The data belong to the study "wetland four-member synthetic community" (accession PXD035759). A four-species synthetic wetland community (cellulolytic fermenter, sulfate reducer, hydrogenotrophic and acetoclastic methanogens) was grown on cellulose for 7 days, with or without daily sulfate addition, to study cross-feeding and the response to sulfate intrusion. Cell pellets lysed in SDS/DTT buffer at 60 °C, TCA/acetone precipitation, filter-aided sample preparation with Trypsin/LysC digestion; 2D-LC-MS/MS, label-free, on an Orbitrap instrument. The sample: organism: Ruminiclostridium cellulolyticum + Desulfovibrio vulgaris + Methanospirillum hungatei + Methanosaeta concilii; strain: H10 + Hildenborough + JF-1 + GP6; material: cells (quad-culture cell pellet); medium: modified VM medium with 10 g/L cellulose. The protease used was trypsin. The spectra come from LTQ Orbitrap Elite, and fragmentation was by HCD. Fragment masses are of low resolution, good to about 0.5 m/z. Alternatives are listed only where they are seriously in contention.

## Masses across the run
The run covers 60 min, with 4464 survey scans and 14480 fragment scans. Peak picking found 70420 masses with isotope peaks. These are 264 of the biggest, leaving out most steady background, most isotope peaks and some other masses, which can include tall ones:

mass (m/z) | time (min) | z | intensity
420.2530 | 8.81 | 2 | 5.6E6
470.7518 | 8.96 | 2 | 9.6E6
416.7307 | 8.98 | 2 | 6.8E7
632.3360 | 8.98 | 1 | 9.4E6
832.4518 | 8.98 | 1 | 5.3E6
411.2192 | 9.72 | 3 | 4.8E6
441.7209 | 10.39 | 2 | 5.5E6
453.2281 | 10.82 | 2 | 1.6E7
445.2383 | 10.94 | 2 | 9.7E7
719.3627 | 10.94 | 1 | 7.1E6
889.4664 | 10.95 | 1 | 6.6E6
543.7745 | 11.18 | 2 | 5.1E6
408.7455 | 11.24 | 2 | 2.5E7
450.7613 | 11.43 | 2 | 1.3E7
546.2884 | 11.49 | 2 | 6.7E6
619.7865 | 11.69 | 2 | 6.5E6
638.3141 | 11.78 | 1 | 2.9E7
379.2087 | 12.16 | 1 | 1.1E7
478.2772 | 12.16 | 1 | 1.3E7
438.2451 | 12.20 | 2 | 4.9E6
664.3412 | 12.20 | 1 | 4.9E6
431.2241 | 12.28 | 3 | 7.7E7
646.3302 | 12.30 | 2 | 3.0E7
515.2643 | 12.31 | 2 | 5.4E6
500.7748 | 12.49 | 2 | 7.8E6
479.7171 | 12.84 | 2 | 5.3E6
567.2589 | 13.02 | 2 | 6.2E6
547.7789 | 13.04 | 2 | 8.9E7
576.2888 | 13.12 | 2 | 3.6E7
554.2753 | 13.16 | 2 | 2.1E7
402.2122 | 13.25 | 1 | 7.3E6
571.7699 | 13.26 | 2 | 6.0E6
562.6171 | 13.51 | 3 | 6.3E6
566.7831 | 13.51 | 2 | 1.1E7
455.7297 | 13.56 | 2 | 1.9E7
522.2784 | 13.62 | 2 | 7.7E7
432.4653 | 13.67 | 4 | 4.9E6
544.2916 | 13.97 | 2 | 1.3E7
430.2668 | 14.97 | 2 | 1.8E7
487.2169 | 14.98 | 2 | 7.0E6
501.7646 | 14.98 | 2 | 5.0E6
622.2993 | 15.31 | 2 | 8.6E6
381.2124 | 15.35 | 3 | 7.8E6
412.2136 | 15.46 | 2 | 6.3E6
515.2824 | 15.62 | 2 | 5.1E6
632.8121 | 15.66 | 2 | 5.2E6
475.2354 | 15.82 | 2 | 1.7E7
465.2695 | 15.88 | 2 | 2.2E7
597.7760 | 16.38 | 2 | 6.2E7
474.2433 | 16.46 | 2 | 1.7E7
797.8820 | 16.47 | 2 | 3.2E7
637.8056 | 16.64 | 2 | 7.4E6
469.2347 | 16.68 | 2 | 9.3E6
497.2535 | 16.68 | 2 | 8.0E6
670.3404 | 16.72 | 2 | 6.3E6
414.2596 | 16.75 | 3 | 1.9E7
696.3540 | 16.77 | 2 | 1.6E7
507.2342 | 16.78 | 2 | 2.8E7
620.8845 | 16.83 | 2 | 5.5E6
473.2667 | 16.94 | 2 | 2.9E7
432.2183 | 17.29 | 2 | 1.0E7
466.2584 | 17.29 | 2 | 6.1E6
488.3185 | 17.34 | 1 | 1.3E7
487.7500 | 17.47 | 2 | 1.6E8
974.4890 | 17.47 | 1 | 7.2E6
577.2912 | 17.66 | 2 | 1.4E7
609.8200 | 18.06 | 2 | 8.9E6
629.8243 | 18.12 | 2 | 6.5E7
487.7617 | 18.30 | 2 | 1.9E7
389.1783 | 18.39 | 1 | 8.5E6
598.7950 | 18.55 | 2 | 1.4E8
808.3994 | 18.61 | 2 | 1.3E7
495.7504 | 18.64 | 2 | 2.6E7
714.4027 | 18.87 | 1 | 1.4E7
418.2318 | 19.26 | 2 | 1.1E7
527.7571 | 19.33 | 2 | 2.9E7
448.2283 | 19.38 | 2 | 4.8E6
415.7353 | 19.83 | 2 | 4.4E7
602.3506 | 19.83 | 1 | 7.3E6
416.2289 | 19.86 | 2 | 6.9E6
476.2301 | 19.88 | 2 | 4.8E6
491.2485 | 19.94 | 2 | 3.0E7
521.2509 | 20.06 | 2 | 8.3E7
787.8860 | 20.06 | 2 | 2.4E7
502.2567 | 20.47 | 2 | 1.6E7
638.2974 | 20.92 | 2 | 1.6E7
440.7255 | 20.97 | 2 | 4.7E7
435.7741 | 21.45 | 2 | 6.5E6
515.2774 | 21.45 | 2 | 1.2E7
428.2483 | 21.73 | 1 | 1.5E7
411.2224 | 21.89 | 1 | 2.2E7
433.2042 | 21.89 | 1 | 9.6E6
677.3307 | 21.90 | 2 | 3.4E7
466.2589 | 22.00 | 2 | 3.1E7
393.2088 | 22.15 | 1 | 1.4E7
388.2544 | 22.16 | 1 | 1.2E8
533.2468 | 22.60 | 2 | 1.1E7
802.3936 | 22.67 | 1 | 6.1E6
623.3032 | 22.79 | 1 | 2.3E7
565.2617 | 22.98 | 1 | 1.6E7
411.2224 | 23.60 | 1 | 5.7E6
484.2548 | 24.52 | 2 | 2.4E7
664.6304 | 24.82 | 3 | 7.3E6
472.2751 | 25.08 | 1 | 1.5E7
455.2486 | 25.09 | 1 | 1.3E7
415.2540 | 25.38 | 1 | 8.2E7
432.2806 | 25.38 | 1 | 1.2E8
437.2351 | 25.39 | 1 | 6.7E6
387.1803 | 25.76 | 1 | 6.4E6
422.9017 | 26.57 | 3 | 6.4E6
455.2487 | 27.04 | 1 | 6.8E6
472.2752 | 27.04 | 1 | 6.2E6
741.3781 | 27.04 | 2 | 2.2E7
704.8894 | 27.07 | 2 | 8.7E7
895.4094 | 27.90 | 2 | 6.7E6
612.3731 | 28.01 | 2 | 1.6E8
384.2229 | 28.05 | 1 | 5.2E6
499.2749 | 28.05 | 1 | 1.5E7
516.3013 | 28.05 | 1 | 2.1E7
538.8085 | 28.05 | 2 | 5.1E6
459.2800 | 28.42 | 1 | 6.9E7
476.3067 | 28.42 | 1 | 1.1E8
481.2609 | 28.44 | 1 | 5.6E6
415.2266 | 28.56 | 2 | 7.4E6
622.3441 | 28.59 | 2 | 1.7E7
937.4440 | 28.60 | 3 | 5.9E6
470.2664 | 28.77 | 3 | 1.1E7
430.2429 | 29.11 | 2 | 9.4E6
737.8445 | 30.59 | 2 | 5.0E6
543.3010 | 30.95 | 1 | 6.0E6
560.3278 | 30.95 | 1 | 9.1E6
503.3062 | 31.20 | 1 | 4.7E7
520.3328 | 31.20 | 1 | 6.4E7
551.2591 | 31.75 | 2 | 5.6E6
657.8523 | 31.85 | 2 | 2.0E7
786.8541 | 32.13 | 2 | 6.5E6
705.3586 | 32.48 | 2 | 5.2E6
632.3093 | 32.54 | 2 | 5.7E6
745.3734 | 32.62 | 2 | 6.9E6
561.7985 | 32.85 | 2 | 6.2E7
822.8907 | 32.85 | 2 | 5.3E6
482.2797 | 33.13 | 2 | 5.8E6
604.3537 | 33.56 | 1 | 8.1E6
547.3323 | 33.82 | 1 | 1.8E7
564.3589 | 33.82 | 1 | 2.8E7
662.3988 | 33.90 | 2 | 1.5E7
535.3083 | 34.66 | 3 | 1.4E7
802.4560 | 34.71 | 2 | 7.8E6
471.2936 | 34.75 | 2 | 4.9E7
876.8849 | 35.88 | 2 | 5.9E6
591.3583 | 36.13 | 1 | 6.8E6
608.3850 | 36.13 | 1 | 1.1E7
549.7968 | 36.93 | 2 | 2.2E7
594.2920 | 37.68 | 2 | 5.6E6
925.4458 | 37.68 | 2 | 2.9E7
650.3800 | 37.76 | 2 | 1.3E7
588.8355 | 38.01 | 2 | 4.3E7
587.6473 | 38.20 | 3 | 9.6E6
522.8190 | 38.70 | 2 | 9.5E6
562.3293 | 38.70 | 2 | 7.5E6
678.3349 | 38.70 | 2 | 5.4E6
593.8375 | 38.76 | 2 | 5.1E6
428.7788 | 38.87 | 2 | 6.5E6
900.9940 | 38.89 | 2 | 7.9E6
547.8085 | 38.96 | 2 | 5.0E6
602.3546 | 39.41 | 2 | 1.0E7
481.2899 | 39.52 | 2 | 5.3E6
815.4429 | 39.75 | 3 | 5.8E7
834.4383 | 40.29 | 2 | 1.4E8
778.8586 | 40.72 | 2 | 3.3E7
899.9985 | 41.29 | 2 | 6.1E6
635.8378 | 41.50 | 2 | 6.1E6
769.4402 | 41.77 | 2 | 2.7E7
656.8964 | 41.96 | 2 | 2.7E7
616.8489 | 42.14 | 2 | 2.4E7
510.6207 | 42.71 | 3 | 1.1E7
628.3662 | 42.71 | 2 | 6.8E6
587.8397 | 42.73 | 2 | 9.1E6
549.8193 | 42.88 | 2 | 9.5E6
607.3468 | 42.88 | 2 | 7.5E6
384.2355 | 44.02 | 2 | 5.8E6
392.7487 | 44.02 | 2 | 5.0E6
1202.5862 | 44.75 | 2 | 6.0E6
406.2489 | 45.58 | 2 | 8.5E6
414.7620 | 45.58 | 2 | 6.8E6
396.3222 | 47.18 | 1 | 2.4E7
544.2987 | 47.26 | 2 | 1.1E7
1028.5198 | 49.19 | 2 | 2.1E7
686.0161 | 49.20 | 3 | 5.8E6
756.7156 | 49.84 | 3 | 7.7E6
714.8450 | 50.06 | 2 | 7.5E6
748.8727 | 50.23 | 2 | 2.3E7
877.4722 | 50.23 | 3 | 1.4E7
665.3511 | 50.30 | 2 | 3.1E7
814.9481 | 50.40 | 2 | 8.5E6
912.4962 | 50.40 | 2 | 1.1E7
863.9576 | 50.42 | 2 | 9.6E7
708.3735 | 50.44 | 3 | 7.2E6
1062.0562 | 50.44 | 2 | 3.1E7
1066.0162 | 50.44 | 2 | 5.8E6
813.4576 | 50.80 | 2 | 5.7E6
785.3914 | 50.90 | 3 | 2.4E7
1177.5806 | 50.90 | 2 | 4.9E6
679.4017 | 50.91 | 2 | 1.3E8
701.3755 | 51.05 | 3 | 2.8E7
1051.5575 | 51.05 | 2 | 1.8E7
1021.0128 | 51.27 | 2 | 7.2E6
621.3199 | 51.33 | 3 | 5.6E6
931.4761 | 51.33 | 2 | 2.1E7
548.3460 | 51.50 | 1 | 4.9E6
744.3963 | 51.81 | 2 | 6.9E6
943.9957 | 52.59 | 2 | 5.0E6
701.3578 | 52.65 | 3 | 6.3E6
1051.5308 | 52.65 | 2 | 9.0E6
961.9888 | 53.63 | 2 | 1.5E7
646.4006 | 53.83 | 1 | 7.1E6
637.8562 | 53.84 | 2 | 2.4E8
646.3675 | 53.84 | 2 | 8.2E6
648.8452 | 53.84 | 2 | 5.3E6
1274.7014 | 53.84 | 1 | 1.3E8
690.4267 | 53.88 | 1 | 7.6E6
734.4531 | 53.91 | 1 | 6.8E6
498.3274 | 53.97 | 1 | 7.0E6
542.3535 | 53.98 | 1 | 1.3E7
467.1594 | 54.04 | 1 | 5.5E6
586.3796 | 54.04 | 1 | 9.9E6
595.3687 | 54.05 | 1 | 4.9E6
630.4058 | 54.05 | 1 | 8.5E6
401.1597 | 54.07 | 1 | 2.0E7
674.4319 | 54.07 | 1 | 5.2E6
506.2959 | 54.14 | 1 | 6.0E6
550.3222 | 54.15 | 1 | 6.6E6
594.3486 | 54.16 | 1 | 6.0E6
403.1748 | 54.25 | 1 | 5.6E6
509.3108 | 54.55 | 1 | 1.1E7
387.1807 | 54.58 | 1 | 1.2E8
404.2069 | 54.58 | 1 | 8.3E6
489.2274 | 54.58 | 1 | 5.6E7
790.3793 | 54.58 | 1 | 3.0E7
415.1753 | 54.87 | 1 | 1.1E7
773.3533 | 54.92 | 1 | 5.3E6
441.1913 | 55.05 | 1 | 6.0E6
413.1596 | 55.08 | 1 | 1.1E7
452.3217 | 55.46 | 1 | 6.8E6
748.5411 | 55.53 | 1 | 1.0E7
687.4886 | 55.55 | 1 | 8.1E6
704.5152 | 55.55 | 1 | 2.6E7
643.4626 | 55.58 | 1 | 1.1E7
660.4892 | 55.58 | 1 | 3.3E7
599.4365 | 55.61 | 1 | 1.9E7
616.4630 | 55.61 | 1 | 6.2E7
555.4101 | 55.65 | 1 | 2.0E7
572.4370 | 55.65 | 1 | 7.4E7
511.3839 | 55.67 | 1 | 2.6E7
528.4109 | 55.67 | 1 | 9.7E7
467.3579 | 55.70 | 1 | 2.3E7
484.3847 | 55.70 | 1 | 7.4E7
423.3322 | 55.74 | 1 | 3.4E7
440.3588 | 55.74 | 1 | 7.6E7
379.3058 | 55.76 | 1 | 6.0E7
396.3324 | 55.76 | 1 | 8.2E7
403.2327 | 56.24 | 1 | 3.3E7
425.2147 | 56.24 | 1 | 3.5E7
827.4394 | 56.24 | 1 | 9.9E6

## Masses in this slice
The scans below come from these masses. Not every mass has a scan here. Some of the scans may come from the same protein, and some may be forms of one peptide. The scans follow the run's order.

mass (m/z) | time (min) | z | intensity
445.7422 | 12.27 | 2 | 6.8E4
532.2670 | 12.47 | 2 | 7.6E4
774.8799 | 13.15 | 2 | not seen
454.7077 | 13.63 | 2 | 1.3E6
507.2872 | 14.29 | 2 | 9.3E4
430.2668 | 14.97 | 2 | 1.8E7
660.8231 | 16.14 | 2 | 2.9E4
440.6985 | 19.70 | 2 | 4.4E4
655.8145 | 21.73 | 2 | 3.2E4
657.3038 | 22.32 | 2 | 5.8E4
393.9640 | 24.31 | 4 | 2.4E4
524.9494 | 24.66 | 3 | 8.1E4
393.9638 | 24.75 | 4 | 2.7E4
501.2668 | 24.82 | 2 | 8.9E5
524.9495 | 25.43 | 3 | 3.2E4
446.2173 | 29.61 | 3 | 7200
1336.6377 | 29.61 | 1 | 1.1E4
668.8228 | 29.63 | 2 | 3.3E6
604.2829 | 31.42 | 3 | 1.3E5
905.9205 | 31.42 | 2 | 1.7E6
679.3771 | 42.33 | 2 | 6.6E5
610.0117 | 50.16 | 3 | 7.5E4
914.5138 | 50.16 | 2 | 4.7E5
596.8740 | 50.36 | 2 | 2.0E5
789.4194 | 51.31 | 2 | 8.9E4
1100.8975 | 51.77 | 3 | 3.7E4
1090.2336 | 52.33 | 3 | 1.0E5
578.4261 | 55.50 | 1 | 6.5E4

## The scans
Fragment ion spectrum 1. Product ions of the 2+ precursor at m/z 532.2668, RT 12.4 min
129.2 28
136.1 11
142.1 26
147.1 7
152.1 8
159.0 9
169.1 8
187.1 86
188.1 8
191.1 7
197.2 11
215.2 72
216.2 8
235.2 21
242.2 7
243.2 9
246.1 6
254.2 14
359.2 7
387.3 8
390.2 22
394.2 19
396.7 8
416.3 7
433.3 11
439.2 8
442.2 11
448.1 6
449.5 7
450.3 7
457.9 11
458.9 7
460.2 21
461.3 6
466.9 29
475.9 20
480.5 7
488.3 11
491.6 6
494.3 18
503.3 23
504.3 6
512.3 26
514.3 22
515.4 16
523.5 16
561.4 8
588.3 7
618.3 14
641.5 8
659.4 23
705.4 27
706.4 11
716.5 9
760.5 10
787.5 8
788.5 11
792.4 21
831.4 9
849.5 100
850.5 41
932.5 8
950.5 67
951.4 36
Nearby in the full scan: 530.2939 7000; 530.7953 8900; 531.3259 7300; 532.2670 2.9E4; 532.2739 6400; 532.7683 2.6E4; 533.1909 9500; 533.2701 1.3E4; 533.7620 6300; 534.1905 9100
Top hit: ITGSSDLKAGD
Assignment confidence: 0.99
Fragment annotation: 191.1 y2 +GD; 390.2 y4 +KA; 503.3 y5 +L; 618.3 y6 +D; 705.4 y7 +S; 792.4 y8 +S; 396.7 y8++; 849.5 y9 +G; 950.5 y10 +T; 475.9 y10++; 215.2 b2 +IT; 359.2 b4 +GS; 561.4 b6 +SD; 831.4 y9-H2O; 416.3 y9-H2O++; 197.2 b2-H2O; 254.2 b3-H2O; 187.1 a2; 523.5 prec-H2O++; 504.3 y5 isotope; 706.4 y7 isotope; 850.5 y9 isotope; 951.4 y10 isotope

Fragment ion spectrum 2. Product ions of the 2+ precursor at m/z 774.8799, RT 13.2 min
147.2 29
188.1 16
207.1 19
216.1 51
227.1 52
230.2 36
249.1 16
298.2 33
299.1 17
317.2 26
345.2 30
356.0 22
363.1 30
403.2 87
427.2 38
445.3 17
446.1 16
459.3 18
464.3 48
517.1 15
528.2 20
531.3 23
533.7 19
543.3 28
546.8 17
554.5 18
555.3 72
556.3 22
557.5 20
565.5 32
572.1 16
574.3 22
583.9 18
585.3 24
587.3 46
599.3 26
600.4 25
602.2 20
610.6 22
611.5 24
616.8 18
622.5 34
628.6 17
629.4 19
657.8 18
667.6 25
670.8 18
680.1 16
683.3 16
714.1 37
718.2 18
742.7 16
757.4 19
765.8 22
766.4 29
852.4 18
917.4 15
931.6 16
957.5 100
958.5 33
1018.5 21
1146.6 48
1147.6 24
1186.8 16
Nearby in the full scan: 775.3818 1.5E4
Top hit: NTFTKPEEAKPEAS
Assignment confidence: 0.98
Fragment annotation: 403.2 y4; 531.3 y5 +K; 602.2 y6 +A; 957.5 y9 +PEE; 543.3 y10++ +K; 667.6 y12++ +FT; 216.1 b2 +NT; 363.1 b3 +F; 464.3 b4 +T; 1018.5 b9; 1146.6 b10 +K; 622.5 b11++ +P; 345.2 b3-H2O; 574.3 b5-H2O; 188.1 a2; 765.8 prec-H2O++; 958.5 y9 isotope; 1147.6 b10 isotope

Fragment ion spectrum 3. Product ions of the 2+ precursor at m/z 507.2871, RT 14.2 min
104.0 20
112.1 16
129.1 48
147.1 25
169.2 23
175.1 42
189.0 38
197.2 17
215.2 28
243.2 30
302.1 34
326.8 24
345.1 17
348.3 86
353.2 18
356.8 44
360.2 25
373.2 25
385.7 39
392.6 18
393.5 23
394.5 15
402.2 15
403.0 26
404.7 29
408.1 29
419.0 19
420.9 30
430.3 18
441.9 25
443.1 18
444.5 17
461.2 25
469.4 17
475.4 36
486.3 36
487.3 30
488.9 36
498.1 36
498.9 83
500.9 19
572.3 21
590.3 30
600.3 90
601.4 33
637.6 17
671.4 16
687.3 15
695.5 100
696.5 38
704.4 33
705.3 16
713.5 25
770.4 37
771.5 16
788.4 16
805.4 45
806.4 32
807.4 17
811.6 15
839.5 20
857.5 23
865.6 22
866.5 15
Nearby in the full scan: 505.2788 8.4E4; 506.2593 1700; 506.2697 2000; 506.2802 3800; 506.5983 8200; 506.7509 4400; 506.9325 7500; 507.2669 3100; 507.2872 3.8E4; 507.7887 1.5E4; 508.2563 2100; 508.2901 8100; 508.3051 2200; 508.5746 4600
Top hit: MGLPVRGQR
Assignment confidence: 0.75
Fragment annotation: 175.1 y1 +R; 360.2 y3 +GQ; 356.8 y6++ +PVR; 441.9 y8++ +GL; 189.0 b2 +MG; 302.1 b3 +L; 839.5 b8

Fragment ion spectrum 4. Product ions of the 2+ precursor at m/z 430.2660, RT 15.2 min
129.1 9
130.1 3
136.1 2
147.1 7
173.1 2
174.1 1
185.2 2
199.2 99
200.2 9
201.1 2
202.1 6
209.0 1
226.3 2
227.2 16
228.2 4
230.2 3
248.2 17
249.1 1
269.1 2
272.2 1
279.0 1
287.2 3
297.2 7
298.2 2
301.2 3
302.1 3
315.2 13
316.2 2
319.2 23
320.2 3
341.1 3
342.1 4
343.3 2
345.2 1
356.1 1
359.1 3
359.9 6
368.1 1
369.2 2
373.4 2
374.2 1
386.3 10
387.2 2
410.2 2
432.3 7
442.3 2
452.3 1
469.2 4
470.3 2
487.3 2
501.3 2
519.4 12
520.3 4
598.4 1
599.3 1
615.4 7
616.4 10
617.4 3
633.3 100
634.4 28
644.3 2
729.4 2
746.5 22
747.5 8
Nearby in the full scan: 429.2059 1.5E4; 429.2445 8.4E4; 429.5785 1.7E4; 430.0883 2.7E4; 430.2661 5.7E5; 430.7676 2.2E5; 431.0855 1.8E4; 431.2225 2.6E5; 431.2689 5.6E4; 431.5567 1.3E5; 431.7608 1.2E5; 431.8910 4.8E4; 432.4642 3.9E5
Top hit: IINISTAK
Assignment confidence: 0.70
Not ruled out: LINTLASK (0.10)
The evidence is split between these peptides.
Fragment annotation for the leading candidate: 147.1 y1 +K; 319.2 y3 +TA; 519.4 y5 +IS; 633.3 y6 +N; 746.5 y7 +I; 227.2 b2 +II; 341.1 b3 +N; 129.1 y1-H2O; 301.2 y3-H2O; 615.4 y6-H2O; 616.4 y6-NH3; 729.4 y7-NH3; 199.2 a2; 520.3 y5 isotope; 617.4 y6-NH3 isotope; 634.4 y6 isotope; 747.5 y7 isotope

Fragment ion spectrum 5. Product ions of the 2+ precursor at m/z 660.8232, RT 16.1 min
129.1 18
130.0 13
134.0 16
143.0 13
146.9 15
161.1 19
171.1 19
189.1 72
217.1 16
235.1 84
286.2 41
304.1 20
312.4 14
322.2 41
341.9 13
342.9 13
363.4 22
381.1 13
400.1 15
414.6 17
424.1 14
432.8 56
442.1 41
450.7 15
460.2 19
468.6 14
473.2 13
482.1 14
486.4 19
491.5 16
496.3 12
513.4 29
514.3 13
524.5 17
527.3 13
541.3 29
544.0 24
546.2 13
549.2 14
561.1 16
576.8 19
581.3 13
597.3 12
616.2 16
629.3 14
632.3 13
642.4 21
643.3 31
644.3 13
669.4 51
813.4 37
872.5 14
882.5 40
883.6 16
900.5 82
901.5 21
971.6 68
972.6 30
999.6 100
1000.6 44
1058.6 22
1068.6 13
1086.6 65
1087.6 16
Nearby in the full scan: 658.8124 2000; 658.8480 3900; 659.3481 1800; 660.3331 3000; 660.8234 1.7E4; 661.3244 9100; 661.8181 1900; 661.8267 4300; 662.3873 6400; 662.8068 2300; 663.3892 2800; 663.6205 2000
Top hit: DGRLVQGSSVSTD
Assignment confidence: 0.99
Fragment annotation: 134.0 y1 +D; 235.1 y2 +T; 322.2 y3 +S; 541.3 b5; 669.4 b6 +Q; 813.4 b8 +GS; 900.5 b9 +S; 999.6 b10 +V; 1086.6 b11 +S; 544.0 b11++; 304.1 y3-H2O; 882.5 b9-H2O; 1068.6 b11-H2O; 513.4 a5; 872.5 a9; 1058.6 a11; 883.6 b9-H2O isotope; 901.5 b9 isotope; 1000.6 b10 isotope; 1087.6 b11 isotope

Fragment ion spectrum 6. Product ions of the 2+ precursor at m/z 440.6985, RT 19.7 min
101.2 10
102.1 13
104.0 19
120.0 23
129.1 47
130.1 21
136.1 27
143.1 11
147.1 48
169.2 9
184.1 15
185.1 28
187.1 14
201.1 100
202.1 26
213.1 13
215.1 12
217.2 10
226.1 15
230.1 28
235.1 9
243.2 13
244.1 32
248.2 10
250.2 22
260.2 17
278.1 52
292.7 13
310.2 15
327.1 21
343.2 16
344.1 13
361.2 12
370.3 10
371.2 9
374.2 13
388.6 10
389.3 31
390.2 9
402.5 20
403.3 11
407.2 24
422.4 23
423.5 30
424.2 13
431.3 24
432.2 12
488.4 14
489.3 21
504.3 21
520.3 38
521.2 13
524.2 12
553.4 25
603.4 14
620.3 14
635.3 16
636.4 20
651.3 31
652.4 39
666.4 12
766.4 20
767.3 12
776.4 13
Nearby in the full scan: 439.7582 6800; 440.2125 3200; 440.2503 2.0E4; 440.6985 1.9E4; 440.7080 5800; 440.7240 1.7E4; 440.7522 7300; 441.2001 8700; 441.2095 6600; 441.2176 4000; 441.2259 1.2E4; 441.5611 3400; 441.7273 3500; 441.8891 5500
Top hit: NDMLEMK
Assignment confidence: 0.99
Fragment annotation: 147.1 y1 +K; 278.1 y2 +M; 407.2 y3 +E; 520.3 y4 +L; 651.3 y5 +M; 766.4 y6 +D; 230.1 b2 +ND; 361.2 b3 +M; 603.4 b5 +LE; 129.1 y1-H2O; 260.2 y2-H2O; 213.1 b2-NH3; 343.2 b3-H2O; 104.0 imm M; 521.2 y4 isotope; 767.3 y6 isotope

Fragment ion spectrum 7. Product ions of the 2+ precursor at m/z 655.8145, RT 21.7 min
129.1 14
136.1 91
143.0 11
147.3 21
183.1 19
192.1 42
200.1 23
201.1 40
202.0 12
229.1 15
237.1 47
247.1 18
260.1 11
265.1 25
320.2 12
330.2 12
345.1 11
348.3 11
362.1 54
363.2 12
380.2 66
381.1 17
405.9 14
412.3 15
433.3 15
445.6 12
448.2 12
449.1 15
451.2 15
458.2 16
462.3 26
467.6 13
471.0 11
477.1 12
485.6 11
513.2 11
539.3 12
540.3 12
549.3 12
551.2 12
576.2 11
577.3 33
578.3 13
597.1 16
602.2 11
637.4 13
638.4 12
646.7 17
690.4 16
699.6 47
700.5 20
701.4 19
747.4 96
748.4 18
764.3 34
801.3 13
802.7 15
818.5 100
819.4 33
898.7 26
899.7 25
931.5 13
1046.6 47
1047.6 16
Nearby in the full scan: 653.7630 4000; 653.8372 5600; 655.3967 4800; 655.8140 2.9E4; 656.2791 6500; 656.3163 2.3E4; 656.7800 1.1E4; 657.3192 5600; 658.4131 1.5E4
Top hit: YTDIAGLDNNSK
Assignment confidence: 0.99
Fragment annotation: 348.3 y3 +NSK; 462.3 y4 +N; 577.3 y5 +D; 690.4 y6 +L; 747.4 y7 +G; 818.5 y8 +A; 931.5 y9 +I; 1046.6 y10 +D; 265.1 b2 +YT; 380.2 b3 +D; 129.1 y1-H2O; 330.2 y3-H2O; 247.1 b2-H2O; 362.1 b3-H2O; 237.1 a2; 363.2 b3-H2O isotope; 381.1 b3 isotope; 578.3 y5 isotope; 748.4 y7 isotope; 819.4 y8 isotope; 1047.6 y10 isotope

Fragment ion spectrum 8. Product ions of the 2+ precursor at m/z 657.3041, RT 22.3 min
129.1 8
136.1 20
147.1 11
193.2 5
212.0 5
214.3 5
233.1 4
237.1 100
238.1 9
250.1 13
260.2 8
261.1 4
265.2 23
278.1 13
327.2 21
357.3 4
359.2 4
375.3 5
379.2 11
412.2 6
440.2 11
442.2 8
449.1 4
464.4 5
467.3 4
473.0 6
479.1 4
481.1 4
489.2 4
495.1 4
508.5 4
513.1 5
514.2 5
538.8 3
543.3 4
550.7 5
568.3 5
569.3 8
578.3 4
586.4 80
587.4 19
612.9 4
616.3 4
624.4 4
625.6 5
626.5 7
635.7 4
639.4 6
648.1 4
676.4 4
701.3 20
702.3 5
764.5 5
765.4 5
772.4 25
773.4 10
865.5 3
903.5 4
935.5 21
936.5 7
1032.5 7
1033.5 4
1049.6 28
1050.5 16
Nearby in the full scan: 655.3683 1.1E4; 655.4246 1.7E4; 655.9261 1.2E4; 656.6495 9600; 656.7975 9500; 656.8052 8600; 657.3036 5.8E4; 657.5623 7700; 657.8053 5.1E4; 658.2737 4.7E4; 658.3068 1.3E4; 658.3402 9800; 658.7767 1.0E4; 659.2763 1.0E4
Top hit: TYNYADPNDIK
Assignment confidence: 0.99
Fragment annotation: 147.1 y1 +K; 260.2 y2 +I; 375.3 y3 +D; 586.4 y5 +PN; 701.3 y6 +D; 772.4 y7 +A; 935.5 y8 +Y; 1049.6 y9 +N; 265.2 b2 +TY; 379.2 b3 +N; 129.1 y1-H2O; 357.3 y3-H2O; 568.3 y5-H2O; 569.3 y5-NH3; 1032.5 y9-NH3; 237.1 a2; 514.2 a4; 136.1 imm Y; 587.4 y5 isotope; 702.3 y6 isotope; 773.4 y7 isotope; 936.5 y8 isotope; 1033.5 y9-NH3 isotope; 1050.5 y9 isotope

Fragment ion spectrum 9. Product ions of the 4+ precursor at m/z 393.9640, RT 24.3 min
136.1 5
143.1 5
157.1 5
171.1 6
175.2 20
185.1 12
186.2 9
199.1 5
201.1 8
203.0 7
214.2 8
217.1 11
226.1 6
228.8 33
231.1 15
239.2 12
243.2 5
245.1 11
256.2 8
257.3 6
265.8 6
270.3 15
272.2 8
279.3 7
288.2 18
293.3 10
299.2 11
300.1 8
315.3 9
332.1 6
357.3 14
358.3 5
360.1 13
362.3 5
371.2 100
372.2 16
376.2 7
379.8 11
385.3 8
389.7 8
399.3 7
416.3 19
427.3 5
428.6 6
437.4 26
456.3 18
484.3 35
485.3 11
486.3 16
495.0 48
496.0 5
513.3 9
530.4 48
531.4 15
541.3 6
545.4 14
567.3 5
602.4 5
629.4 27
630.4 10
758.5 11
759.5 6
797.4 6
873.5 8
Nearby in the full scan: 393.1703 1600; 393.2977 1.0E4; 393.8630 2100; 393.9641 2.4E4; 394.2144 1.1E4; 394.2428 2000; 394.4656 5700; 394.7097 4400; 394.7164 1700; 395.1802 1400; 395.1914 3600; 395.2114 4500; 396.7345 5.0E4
Top hit: VRDLTDDEVNKIR
Assignment confidence: 0.99
Fragment annotation: 175.2 y1 +R; 288.2 y2 +I; 416.3 y3 +K; 530.4 y4 +N; 265.8 y4++; 629.4 y5 +V; 315.3 y5++; 758.5 y6 +E; 379.8 y6++; 873.5 y7 +D; 437.4 y7++; 495.0 y8++ +D; 545.4 y9++ +T; 256.2 b2 +VR; 371.2 b3 +D; 484.3 b4 +L; 293.3 b5++ +T; 157.1 y1-H2O; 270.3 y2-H2O; 239.2 b2-NH3; 567.3 b5-H2O; 797.4 b7-H2O; 456.3 a4; 513.3 y4-NH3 or b9-H2O++; 389.7 prec-H2O++++; 372.2 b3 isotope; 485.3 b4 isotope; 531.4 y4 isotope; 630.4 y5 isotope; 759.5 y6 isotope

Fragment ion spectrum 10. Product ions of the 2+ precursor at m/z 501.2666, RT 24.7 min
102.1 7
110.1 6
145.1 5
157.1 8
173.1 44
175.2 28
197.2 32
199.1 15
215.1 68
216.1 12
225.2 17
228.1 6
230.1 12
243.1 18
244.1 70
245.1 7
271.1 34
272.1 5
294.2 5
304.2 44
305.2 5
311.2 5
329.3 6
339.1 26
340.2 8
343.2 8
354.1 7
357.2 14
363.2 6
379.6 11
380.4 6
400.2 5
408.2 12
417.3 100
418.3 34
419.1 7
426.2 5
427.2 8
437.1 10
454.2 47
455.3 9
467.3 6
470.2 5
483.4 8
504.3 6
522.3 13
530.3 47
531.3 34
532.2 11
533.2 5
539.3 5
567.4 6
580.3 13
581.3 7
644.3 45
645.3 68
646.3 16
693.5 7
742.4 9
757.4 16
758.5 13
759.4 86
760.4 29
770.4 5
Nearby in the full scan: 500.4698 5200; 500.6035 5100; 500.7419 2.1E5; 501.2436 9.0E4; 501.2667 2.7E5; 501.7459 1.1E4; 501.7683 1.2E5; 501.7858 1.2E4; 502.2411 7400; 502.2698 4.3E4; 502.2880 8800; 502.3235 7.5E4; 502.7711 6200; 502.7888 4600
Top hit: ELNDIIER
Assignment confidence: 0.99
Fragment annotation: 175.2 y1 +R; 304.2 y2 +E; 417.3 y3 +I; 530.3 y4 +I; 645.3 y5 +D; 759.4 y6 +N; 437.1 y7++ +L; 243.1 b2 +EL; 357.2 b3 +N; 157.1 y1-H2O; 400.2 y3-NH3; 742.4 y6-NH3; 225.2 b2-H2O; 339.1 b3-H2O; 454.2 b4-H2O; 567.4 b5-H2O; 102.1 a1; 215.1 a2; 329.3 a3; 418.3 y3 isotope; 455.3 b4-H2O isotope; 646.3 y5 isotope; 760.4 y6 isotope

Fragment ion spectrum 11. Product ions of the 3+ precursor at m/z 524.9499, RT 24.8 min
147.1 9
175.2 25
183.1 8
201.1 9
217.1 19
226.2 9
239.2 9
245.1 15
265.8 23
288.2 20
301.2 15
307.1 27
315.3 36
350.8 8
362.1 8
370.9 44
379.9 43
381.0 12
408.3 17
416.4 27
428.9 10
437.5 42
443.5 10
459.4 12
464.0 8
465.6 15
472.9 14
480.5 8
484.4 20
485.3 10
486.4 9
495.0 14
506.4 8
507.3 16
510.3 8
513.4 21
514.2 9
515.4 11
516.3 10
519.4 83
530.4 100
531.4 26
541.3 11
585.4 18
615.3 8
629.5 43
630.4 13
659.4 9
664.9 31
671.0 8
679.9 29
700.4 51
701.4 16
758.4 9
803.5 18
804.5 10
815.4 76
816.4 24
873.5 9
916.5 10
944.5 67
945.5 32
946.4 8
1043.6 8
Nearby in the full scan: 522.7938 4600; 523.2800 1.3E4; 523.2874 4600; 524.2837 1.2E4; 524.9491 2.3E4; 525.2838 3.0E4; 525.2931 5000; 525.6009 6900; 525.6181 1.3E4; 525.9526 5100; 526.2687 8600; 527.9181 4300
The same neutral mass as scan 9, in a different charge state. Recurring here: scan 9's y4++, y5, y5++, y6, y6++, y7, y7++ and y8++.
Top hit: VRDLTDDEVNKIR
Assignment confidence: 0.99
Fragment annotation: 175.2 y1 +R; 288.2 y2 +I; 416.4 y3 +K; 530.4 y4 +N; 265.8 y4++; 629.5 y5 +V; 315.3 y5++; 758.4 y6 +E; 379.9 y6++; 873.5 y7 +D; 437.5 y7++; 495.0 y8++ +D; 659.4 y11++ +DLT; 484.4 b4; 585.4 b5 +T; 700.4 b6 +D; 350.8 b6++; 815.4 b7 +D; 408.3 b7++; 944.5 b8 +E; 472.9 b8++; 1043.6 b9 +V; 370.9 y6-H2O++; 239.2 b2-NH3; 464.0 b8-H2O++; 513.4 y4-NH3 or b9-H2O++; 519.4 prec-H2O+++; 531.4 y4 isotope; 630.4 y5 isotope; 701.4 b6 isotope; 816.4 b7 isotope; 945.5 b8 isotope

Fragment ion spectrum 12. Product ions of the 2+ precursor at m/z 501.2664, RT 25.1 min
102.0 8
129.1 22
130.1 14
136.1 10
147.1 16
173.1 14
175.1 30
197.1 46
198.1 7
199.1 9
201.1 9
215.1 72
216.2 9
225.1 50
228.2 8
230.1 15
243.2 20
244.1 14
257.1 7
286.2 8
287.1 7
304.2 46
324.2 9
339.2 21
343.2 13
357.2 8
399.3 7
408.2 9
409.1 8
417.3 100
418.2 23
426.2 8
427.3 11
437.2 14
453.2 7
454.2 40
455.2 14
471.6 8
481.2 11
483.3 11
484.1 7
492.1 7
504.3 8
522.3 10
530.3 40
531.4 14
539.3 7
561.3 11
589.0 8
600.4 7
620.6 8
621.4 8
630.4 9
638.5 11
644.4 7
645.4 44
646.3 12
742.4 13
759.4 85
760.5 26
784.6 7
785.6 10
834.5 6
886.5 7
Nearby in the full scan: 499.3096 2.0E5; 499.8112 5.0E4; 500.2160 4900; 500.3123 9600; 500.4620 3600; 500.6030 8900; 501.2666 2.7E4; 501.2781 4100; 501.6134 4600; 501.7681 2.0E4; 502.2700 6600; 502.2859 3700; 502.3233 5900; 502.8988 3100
Same precursor as scan 10 and at about the same time. The peaks in common include scan 10's b2, b3, y1, y2, y3, y4, y5 and y6.
Top hit: ELNDIIER
Assignment confidence: 0.99
Fragment annotation: 175.1 y1 +R; 304.2 y2 +E; 417.3 y3 +I; 530.3 y4 +I; 645.4 y5 +D; 759.4 y6 +N; 243.2 b2 +EL; 357.2 b3 +N; 286.2 y2-H2O; 399.3 y3-H2O; 742.4 y6-NH3; 225.1 b2-H2O; 339.2 b3-H2O; 454.2 b4-H2O; 102.0 a1; 215.1 a2; 418.2 y3 isotope; 531.4 y4 isotope; 646.3 y5 isotope; 760.5 y6 isotope

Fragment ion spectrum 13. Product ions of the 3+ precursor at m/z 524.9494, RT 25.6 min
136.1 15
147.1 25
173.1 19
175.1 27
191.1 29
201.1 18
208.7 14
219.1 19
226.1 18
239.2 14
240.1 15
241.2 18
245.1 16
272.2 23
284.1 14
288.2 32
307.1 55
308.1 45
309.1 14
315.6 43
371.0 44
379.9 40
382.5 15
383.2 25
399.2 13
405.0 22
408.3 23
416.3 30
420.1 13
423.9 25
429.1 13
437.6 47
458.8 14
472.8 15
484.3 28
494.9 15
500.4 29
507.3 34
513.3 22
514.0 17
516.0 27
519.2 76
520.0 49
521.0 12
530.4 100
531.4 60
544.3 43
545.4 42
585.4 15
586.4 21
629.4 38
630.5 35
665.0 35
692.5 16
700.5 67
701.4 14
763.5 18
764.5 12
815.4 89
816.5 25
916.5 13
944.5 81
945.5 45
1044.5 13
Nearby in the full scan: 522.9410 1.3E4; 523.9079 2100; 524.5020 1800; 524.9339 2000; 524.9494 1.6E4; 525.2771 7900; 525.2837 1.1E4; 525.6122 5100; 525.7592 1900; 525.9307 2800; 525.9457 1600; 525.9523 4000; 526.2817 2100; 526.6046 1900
Same neutral mass as scan 9, in a different charge state. The peaks in common include that scan's y1, y2, y3, y4, y5, y6++, y7++ and y8++.
Top hit: VRDLTDDEVNKIR
Assignment confidence: 0.99
Fragment annotation: 175.1 y1 +R; 288.2 y2 +I; 416.3 y3 +K; 208.7 y3++; 530.4 y4 +N; 629.4 y5 +V; 379.9 y6++ +E; 437.6 y7++ +D; 494.9 y8++ +D; 484.3 b4; 585.4 b5 +T; 815.4 b7 +DD; 408.3 b7++; 944.5 b8 +E; 472.8 b8++; 239.2 b2-NH3; 513.3 b9-H2O++ or y4-NH3; 519.2 prec-H2O+++; 816.5 b7 isotope; 945.5 b8 isotope

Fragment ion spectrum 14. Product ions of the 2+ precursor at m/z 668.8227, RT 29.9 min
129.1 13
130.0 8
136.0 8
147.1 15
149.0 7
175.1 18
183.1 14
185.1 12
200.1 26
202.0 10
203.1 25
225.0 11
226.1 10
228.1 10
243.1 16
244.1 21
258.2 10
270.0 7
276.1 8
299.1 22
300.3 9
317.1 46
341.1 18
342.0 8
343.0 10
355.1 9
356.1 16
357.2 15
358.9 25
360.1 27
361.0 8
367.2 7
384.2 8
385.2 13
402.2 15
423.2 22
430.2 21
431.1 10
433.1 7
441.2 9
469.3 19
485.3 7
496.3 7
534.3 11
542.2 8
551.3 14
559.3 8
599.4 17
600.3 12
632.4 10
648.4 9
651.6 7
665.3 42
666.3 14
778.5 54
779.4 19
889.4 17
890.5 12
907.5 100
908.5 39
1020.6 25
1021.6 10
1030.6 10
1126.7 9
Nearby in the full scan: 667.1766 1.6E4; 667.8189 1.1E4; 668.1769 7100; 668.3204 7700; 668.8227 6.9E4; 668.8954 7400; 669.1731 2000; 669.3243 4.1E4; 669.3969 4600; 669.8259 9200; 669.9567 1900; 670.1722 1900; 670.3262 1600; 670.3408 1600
Top hit: DSNIEINQFEK
Assignment confidence: 0.99
Fragment annotation: 147.1 y1 +K; 276.1 y2 +E; 423.2 y3 +F; 551.3 y4 +Q; 665.3 y5 +N; 778.5 y6 +I; 907.5 y7 +E; 1020.6 y8 +I; 203.1 b2 +DS; 317.1 b3 +N; 430.2 b4 +I; 559.3 b5 +E; 129.1 y1-H2O; 258.2 y2-H2O; 534.3 y4-NH3; 648.4 y5-NH3; 889.4 y7-H2O; 185.1 b2-H2O; 299.1 b3-H2O; 542.2 b5-NH3; 175.1 a2; 402.2 a4; 666.3 y5 isotope; 779.4 y6 isotope; 890.5 y7-H2O isotope; 908.5 y7 isotope; 1021.6 y8 isotope

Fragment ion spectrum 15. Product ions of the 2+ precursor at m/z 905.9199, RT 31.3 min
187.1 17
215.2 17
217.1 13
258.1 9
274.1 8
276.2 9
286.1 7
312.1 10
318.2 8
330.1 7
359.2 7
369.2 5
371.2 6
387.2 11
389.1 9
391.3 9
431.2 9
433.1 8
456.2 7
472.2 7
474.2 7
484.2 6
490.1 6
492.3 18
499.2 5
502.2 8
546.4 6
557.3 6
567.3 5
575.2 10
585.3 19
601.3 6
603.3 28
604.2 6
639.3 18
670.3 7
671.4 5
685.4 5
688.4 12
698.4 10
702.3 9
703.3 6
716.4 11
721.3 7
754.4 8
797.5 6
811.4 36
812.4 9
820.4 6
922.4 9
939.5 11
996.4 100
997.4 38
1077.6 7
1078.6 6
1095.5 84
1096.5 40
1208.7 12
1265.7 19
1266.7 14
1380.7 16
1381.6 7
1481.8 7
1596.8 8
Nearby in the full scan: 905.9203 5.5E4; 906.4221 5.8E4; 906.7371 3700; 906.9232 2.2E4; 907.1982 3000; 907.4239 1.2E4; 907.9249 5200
Top hit: ITDTDGIVGQGDFTDEK
Assignment confidence: 0.99
Fragment annotation: 276.2 y2 +EK; 391.3 y3 +D; 492.3 y4 +T; 639.3 y5 +F; 754.4 y6 +D; 811.4 y7 +G; 939.5 y8 +Q; 996.4 y9 +G; 1095.5 y10 +V; 1208.7 y11 +I; 1265.7 y12 +G; 1380.7 y13 +D; 1481.8 y14 +T; 1596.8 y15 +D; 215.2 b2 +IT; 330.1 b3 +D; 431.2 b4 +T; 546.4 b5 +D; 603.3 b6 +G; 716.4 b7 +I; 258.1 y2-H2O; 474.2 y4-H2O; 922.4 y8-NH3; 1077.6 y10-H2O; 312.1 b3-H2O; 585.3 b6-H2O; 698.4 b7-H2O; 797.5 b8-H2O; 187.1 a2; 575.2 a6; 688.4 a7; 604.2 b6 isotope; 812.4 y7 isotope; 997.4 y9 isotope; 1096.5 y10 isotope; 1266.7 y12 isotope; 1381.6 y13 isotope

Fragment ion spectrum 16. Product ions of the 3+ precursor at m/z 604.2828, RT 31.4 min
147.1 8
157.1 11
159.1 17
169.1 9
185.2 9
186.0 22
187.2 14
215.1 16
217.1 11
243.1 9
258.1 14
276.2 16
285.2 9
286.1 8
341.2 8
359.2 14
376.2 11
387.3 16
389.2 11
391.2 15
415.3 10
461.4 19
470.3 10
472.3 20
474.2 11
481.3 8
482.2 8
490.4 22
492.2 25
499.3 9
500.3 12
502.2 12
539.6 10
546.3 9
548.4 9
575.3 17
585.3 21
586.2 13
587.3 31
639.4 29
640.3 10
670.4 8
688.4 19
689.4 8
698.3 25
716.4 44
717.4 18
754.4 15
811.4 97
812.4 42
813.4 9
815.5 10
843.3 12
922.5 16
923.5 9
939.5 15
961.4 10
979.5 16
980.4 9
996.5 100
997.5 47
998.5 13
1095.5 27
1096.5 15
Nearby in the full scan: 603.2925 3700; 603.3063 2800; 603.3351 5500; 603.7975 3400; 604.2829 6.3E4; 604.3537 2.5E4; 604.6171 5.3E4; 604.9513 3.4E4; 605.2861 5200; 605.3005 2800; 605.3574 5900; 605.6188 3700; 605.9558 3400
The same neutral mass as scan 15, in a different charge state and at about the same time. The peaks in common include that scan's y3, y4, y5, y6, y7, y8, y9 and y10.
Top hit: ITDTDGIVGQGDFTDEK
Assignment confidence: 0.99
Fragment annotation: 147.1 y1 +K; 276.2 y2 +E; 391.2 y3 +D; 492.2 y4 +T; 639.4 y5 +F; 754.4 y6 +D; 811.4 y7 +G; 939.5 y8 +Q; 470.3 y8++; 996.5 y9 +G; 1095.5 y10 +V; 548.4 y10++; 215.1 b2 +IT; 546.3 b5 +DTD; 716.4 b7 +GI; 815.5 b8 +V; 258.1 y2-H2O; 474.2 y4-H2O; 922.5 y8-NH3; 979.5 y9-NH3; 585.3 b6-H2O; 698.3 b7-H2O; 688.4 a7; 640.3 y5 isotope; 717.4 b7 isotope; 812.4 y7 isotope; 923.5 y8-NH3 isotope; 980.4 y9-NH3 isotope; 997.5 y9 isotope; 1096.5 y10 isotope

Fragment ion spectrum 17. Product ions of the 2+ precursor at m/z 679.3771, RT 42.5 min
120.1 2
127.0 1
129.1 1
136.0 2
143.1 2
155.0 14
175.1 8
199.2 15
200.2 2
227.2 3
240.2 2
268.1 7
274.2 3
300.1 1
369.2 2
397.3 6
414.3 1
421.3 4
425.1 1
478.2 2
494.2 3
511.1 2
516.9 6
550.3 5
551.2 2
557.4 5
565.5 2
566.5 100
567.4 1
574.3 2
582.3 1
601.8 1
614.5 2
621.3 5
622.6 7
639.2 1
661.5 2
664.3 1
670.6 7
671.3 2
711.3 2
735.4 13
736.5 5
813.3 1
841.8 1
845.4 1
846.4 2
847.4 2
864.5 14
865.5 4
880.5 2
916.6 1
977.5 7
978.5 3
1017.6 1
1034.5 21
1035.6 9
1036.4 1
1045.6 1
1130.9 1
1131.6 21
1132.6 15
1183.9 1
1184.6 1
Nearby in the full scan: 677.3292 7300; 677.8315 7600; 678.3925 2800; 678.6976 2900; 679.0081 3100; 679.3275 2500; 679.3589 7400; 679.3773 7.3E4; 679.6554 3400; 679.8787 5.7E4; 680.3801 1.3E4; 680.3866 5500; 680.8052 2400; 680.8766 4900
Top hit: LIPGLENAEFVR
Assignment confidence: 0.99
Fragment annotation: 175.1 y1 +R; 274.2 y2 +V; 421.3 y3 +F; 550.3 y4 +E; 621.3 y5 +A; 735.4 y6 +N; 864.5 y7 +E; 977.5 y8 +L; 1034.5 y9 +G; 1131.6 y10 +P; 566.5 y10++; 227.2 b2 +LI; 494.2 b5 +PGL; 557.4 y10-H2O++; 199.2 a2; 670.6 prec-H2O++; 120.1 imm F; 551.2 y4 isotope; 736.5 y6 isotope; 865.5 y7 isotope; 978.5 y8 isotope; 1035.6 y9 isotope; 1132.6 y10 isotope

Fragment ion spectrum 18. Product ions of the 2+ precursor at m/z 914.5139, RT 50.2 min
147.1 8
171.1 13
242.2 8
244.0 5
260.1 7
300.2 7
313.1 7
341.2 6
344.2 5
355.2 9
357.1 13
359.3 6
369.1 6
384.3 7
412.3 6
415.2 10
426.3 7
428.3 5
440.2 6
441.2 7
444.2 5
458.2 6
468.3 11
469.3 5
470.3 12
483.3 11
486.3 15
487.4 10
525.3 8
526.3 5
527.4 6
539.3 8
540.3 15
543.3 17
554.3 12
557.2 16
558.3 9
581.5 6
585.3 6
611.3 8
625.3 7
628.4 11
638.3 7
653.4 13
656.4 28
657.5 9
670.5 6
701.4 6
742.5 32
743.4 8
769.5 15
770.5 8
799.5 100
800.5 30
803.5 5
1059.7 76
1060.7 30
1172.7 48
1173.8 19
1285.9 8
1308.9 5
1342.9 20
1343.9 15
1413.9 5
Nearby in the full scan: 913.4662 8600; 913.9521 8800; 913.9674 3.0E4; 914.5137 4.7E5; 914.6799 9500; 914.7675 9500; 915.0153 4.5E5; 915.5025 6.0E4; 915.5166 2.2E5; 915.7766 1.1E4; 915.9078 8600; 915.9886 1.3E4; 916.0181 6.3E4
Top hit: AVEDAGLIFIGPSAQVIK
Assignment confidence: 0.99
Fragment annotation: 147.1 y1 +K; 260.1 y2 +I; 359.3 y3 +V; 487.4 y4 +Q; 742.5 y7 +PSA; 799.5 y8 +G; 1059.7 y10 +FI; 1172.7 y11 +I; 1285.9 y12 +L; 1342.9 y13 +G; 1413.9 y14 +A; 171.1 b2 +AV; 300.2 b3 +E; 415.2 b4 +D; 486.3 b5 +A; 543.3 b6 +G; 656.4 b7 +L; 769.5 b8 +I; 242.2 y2-H2O; 341.2 y3-H2O; 470.3 y4-NH3; 468.3 b5-H2O; 525.3 b6-H2O; 638.3 b7-H2O; 458.2 a5; 628.4 a7 or y6-NH3; 657.5 b7 isotope; 743.4 y7 isotope; 770.5 b8 isotope; 800.5 y8 isotope; 1060.7 y10 isotope; 1173.8 y11 isotope; 1343.9 y13 isotope

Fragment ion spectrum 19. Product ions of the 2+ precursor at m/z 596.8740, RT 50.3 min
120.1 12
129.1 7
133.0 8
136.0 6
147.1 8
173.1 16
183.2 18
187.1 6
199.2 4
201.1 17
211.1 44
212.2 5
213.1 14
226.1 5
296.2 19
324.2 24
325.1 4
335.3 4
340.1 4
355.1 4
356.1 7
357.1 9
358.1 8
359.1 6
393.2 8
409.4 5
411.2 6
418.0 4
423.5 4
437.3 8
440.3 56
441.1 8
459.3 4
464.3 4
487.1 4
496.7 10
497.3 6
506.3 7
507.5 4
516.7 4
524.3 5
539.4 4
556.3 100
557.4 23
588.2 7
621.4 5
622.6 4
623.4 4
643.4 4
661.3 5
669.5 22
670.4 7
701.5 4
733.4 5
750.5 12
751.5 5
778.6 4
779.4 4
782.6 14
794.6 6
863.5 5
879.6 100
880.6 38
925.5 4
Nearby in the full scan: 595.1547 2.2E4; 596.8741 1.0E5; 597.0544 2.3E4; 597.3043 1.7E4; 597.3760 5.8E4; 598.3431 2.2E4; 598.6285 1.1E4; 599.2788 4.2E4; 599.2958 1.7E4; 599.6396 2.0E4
Top hit: LSIPLIPGLNR
Assignment confidence: 0.99
Fragment annotation: 459.3 y4; 556.3 y5 +P; 669.5 y6 +I; 782.6 y7 +L; 879.6 y8 +P; 440.3 y8++; 496.7 y9++ +I; 201.1 b2 +LS; 524.3 b5 +IPL; 183.2 b2-H2O; 296.2 b3-H2O; 393.2 b4-H2O; 506.3 b5-H2O; 173.1 a2; 557.4 y5 isotope; 670.4 y6 isotope; 880.6 y8 isotope

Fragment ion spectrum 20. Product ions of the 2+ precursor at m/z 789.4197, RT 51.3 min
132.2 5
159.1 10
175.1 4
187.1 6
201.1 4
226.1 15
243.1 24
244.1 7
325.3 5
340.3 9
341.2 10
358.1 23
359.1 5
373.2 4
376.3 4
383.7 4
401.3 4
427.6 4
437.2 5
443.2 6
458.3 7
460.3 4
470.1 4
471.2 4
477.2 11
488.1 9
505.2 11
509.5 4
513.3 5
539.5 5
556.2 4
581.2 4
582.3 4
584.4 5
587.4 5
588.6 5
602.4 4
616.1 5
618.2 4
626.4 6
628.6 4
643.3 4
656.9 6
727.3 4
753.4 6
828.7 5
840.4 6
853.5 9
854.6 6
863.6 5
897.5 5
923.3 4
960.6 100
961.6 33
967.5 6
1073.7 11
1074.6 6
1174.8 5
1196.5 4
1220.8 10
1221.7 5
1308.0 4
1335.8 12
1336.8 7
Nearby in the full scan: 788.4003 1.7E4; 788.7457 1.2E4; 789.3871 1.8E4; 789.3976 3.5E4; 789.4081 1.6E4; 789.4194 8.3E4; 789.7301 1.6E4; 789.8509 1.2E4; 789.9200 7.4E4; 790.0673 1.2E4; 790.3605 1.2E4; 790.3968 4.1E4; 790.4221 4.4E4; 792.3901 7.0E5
Top hit: NQDFIPYLELAVR
Assignment confidence: 0.99
Fragment annotation: 175.1 y1 +R; 458.3 y4 +LAV; 587.4 y5 +E; 863.6 y7 +YL; 960.6 y8 +P; 1073.7 y9 +I; 1220.8 y10 +F; 1335.8 y11 +D; 243.1 b2 +NQ; 358.1 b3 +D; 505.2 b4 +F; 618.2 b5 +I; 226.1 b2-NH3; 340.3 b3-H2O; 341.2 b3-NH3; 488.1 b4-NH3; 477.2 a4; 359.1 b3 isotope; 961.6 y8 isotope; 1074.6 y9 isotope; 1221.7 y10 isotope; 1336.8 y11 isotope

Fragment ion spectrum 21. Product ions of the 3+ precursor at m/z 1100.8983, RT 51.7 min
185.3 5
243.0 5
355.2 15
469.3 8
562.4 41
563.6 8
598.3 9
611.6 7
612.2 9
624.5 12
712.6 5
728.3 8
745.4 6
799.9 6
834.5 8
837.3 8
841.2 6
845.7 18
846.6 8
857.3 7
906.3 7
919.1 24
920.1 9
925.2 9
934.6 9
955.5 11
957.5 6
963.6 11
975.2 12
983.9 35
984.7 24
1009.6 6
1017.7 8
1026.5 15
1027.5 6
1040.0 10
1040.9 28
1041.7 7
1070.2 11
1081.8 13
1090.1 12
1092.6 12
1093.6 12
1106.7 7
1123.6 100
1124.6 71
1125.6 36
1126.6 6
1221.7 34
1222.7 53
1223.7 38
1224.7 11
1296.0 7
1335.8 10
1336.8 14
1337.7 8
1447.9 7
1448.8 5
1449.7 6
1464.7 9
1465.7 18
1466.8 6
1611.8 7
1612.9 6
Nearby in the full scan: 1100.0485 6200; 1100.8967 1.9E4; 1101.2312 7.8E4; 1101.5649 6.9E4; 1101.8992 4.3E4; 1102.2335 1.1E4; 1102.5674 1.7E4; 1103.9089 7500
Top hit: IVGVRVPLEEEPEQNFEIVPAFW[+31.9898]DNTLK
Assignment confidence: 0.80
Fragment annotation: 955.5 y7; 1026.5 y8 +A; 1123.6 y9 +P; 562.4 y9++; 1222.7 y10 +V; 1335.8 y11 +I; 1464.7 y12 +E; 1611.8 y13 +F; 1040.9 y17++; 624.5 b6; 834.5 b8 +PL; 963.6 b9 +E; 1092.6 b10 +E; 1221.7 b11 +E; 611.6 b11++; 1447.9 b13 +PE; 845.7 b15++ +QN; 919.1 b16++ +F; 983.9 b17++ +E; 1040.0 b18++ +I; 1027.5 y8 isotope; 1124.6 y9 isotope; 1223.7 y10 isotope; 1448.8 b13 isotope; 1612.9 y13 isotope

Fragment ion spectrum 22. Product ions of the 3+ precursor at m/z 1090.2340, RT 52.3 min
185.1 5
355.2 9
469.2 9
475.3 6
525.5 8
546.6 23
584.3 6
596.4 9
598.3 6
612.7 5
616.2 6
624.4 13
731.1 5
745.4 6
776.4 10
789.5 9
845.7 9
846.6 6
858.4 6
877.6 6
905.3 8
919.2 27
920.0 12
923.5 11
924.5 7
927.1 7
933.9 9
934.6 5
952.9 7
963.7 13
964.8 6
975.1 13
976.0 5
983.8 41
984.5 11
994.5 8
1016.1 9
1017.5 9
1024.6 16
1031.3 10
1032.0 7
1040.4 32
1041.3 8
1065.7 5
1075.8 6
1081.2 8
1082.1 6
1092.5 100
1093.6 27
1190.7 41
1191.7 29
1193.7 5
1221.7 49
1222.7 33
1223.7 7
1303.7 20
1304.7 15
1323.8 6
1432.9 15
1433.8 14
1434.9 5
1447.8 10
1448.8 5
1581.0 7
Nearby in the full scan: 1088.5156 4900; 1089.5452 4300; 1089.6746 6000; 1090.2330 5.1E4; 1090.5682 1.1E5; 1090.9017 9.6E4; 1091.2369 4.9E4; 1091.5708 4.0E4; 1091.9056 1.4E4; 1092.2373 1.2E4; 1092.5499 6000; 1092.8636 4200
Top hit: IVGVRVPLEEEPEQNFEIVPAFWDNTLK
Assignment confidence: 0.98
Fragment annotation: 475.3 y4; 776.4 y6 +WD; 923.5 y7 +F; 994.5 y8 +A; 546.6 y9++ +P; 1190.7 y10 +V; 1303.7 y11 +I; 1432.9 y12 +E; 1024.6 y17++; 525.5 b5; 624.4 b6 +V; 963.7 b9 +PLE; 1092.5 b10 +E; 1221.7 b11 +E; 1447.8 b13 +PE; 845.7 b15++ +QN; 919.2 b16++ +F; 983.8 b17++ +E; 1040.4 b18++ +I; 1031.3 b18-H2O++; 1193.7 a11; 924.5 y7 isotope; 964.8 b9 isotope; 1093.6 b10 isotope; 1191.7 y10 isotope; 1222.7 b11 isotope; 1304.7 y11 isotope; 1433.8 y12 isotope; 1448.8 b13 isotope

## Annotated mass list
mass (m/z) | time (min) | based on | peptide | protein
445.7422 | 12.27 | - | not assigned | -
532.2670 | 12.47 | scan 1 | ITGSSDLKAGD | SLH domain-containing protein (B8I595)
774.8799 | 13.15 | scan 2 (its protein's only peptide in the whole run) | NTFTKPEEAKPEAS | rpsX (rests on one peptide)
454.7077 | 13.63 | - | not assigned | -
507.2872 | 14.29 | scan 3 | MGLPVRGQR (uncertain) | rpsM, if the peptide is right
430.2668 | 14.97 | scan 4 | IINISTAK (uncertain) | -
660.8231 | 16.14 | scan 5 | DGRLVQGSSVSTD | SLH domain-containing protein (B8I595)
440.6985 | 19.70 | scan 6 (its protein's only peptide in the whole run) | NDMLEMK | Uncharacterized protein (B8I126) (rests on one peptide)
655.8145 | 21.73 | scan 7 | YTDIAGLDNNSK | SLH domain-containing protein (B8I595)
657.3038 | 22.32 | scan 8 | TYNYADPNDIK | SLH domain-containing protein (B8I595)
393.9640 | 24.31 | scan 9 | VRDLTDDEVNKIR | rpsM
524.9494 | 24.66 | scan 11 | VRDLTDDEVNKIR | rpsM
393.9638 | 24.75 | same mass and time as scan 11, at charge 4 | VRDLTDDEVNKIR | rpsM
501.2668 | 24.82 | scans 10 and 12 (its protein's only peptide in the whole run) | ELNDIIER | Uncharacterized protein (B8I198) (rests on one peptide)
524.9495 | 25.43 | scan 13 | VRDLTDDEVNKIR | rpsM
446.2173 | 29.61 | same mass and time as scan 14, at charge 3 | DSNIEINQFEK | Transcriptional regulator, XRE family (B8I961)
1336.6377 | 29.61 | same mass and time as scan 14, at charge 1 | DSNIEINQFEK | Transcriptional regulator, XRE family (B8I961)
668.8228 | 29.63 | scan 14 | DSNIEINQFEK | Transcriptional regulator, XRE family (B8I961)
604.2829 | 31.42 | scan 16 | ITDTDGIVGQGDFTDEK | SLH domain-containing protein (B8I595)
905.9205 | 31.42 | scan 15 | ITDTDGIVGQGDFTDEK | SLH domain-containing protein (B8I595)
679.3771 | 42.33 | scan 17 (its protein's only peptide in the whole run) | LIPGLENAEFVR | trmFO (rests on one peptide)
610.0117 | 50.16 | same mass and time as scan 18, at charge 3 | AVEDAGLIFIGPSAQVIK | biotin carboxylase (B8I8R5)
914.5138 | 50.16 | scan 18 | AVEDAGLIFIGPSAQVIK | biotin carboxylase (B8I8R5)
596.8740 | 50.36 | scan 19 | LSIPLIPGLNR | biotin carboxylase (B8I8R5)
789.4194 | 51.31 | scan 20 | NQDFIPYLELAVR | Transcriptional regulator, XRE family (B8I961)
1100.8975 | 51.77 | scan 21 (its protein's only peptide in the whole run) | IVGVRVPLEEEPEQNFEIVPAFW[+31.9898]DNTLK (uncertain) | Transcriptional regulator, AraC family (B8I0Z7), if the peptide is right (rests on one peptide)
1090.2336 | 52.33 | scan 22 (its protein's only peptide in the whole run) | IVGVRVPLEEEPEQNFEIVPAFWDNTLK | Transcriptional regulator, AraC family (B8I0Z7) (rests on one peptide)
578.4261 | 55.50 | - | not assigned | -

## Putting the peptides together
- Scans 1, 5, 7, 8, 15 and 16: 5 peptides of SLH domain-containing protein (Ccel_0288, B8I595). These scans cover residues 60-71, 341-351, 419-429, 673-685 and 765-781 of its 906 residues.
- Scans 14 and 20: 2 peptides of Transcriptional regulator, XRE family (Ccel_0958, B8I961). These scans cover residues 93-105 and 108-118 of its 133 residues.
- Scans 18 and 19: 2 peptides of biotin carboxylase (Ccel_0932, B8I8R5). These scans cover residues 94-111 and 126-136 of its 513 residues.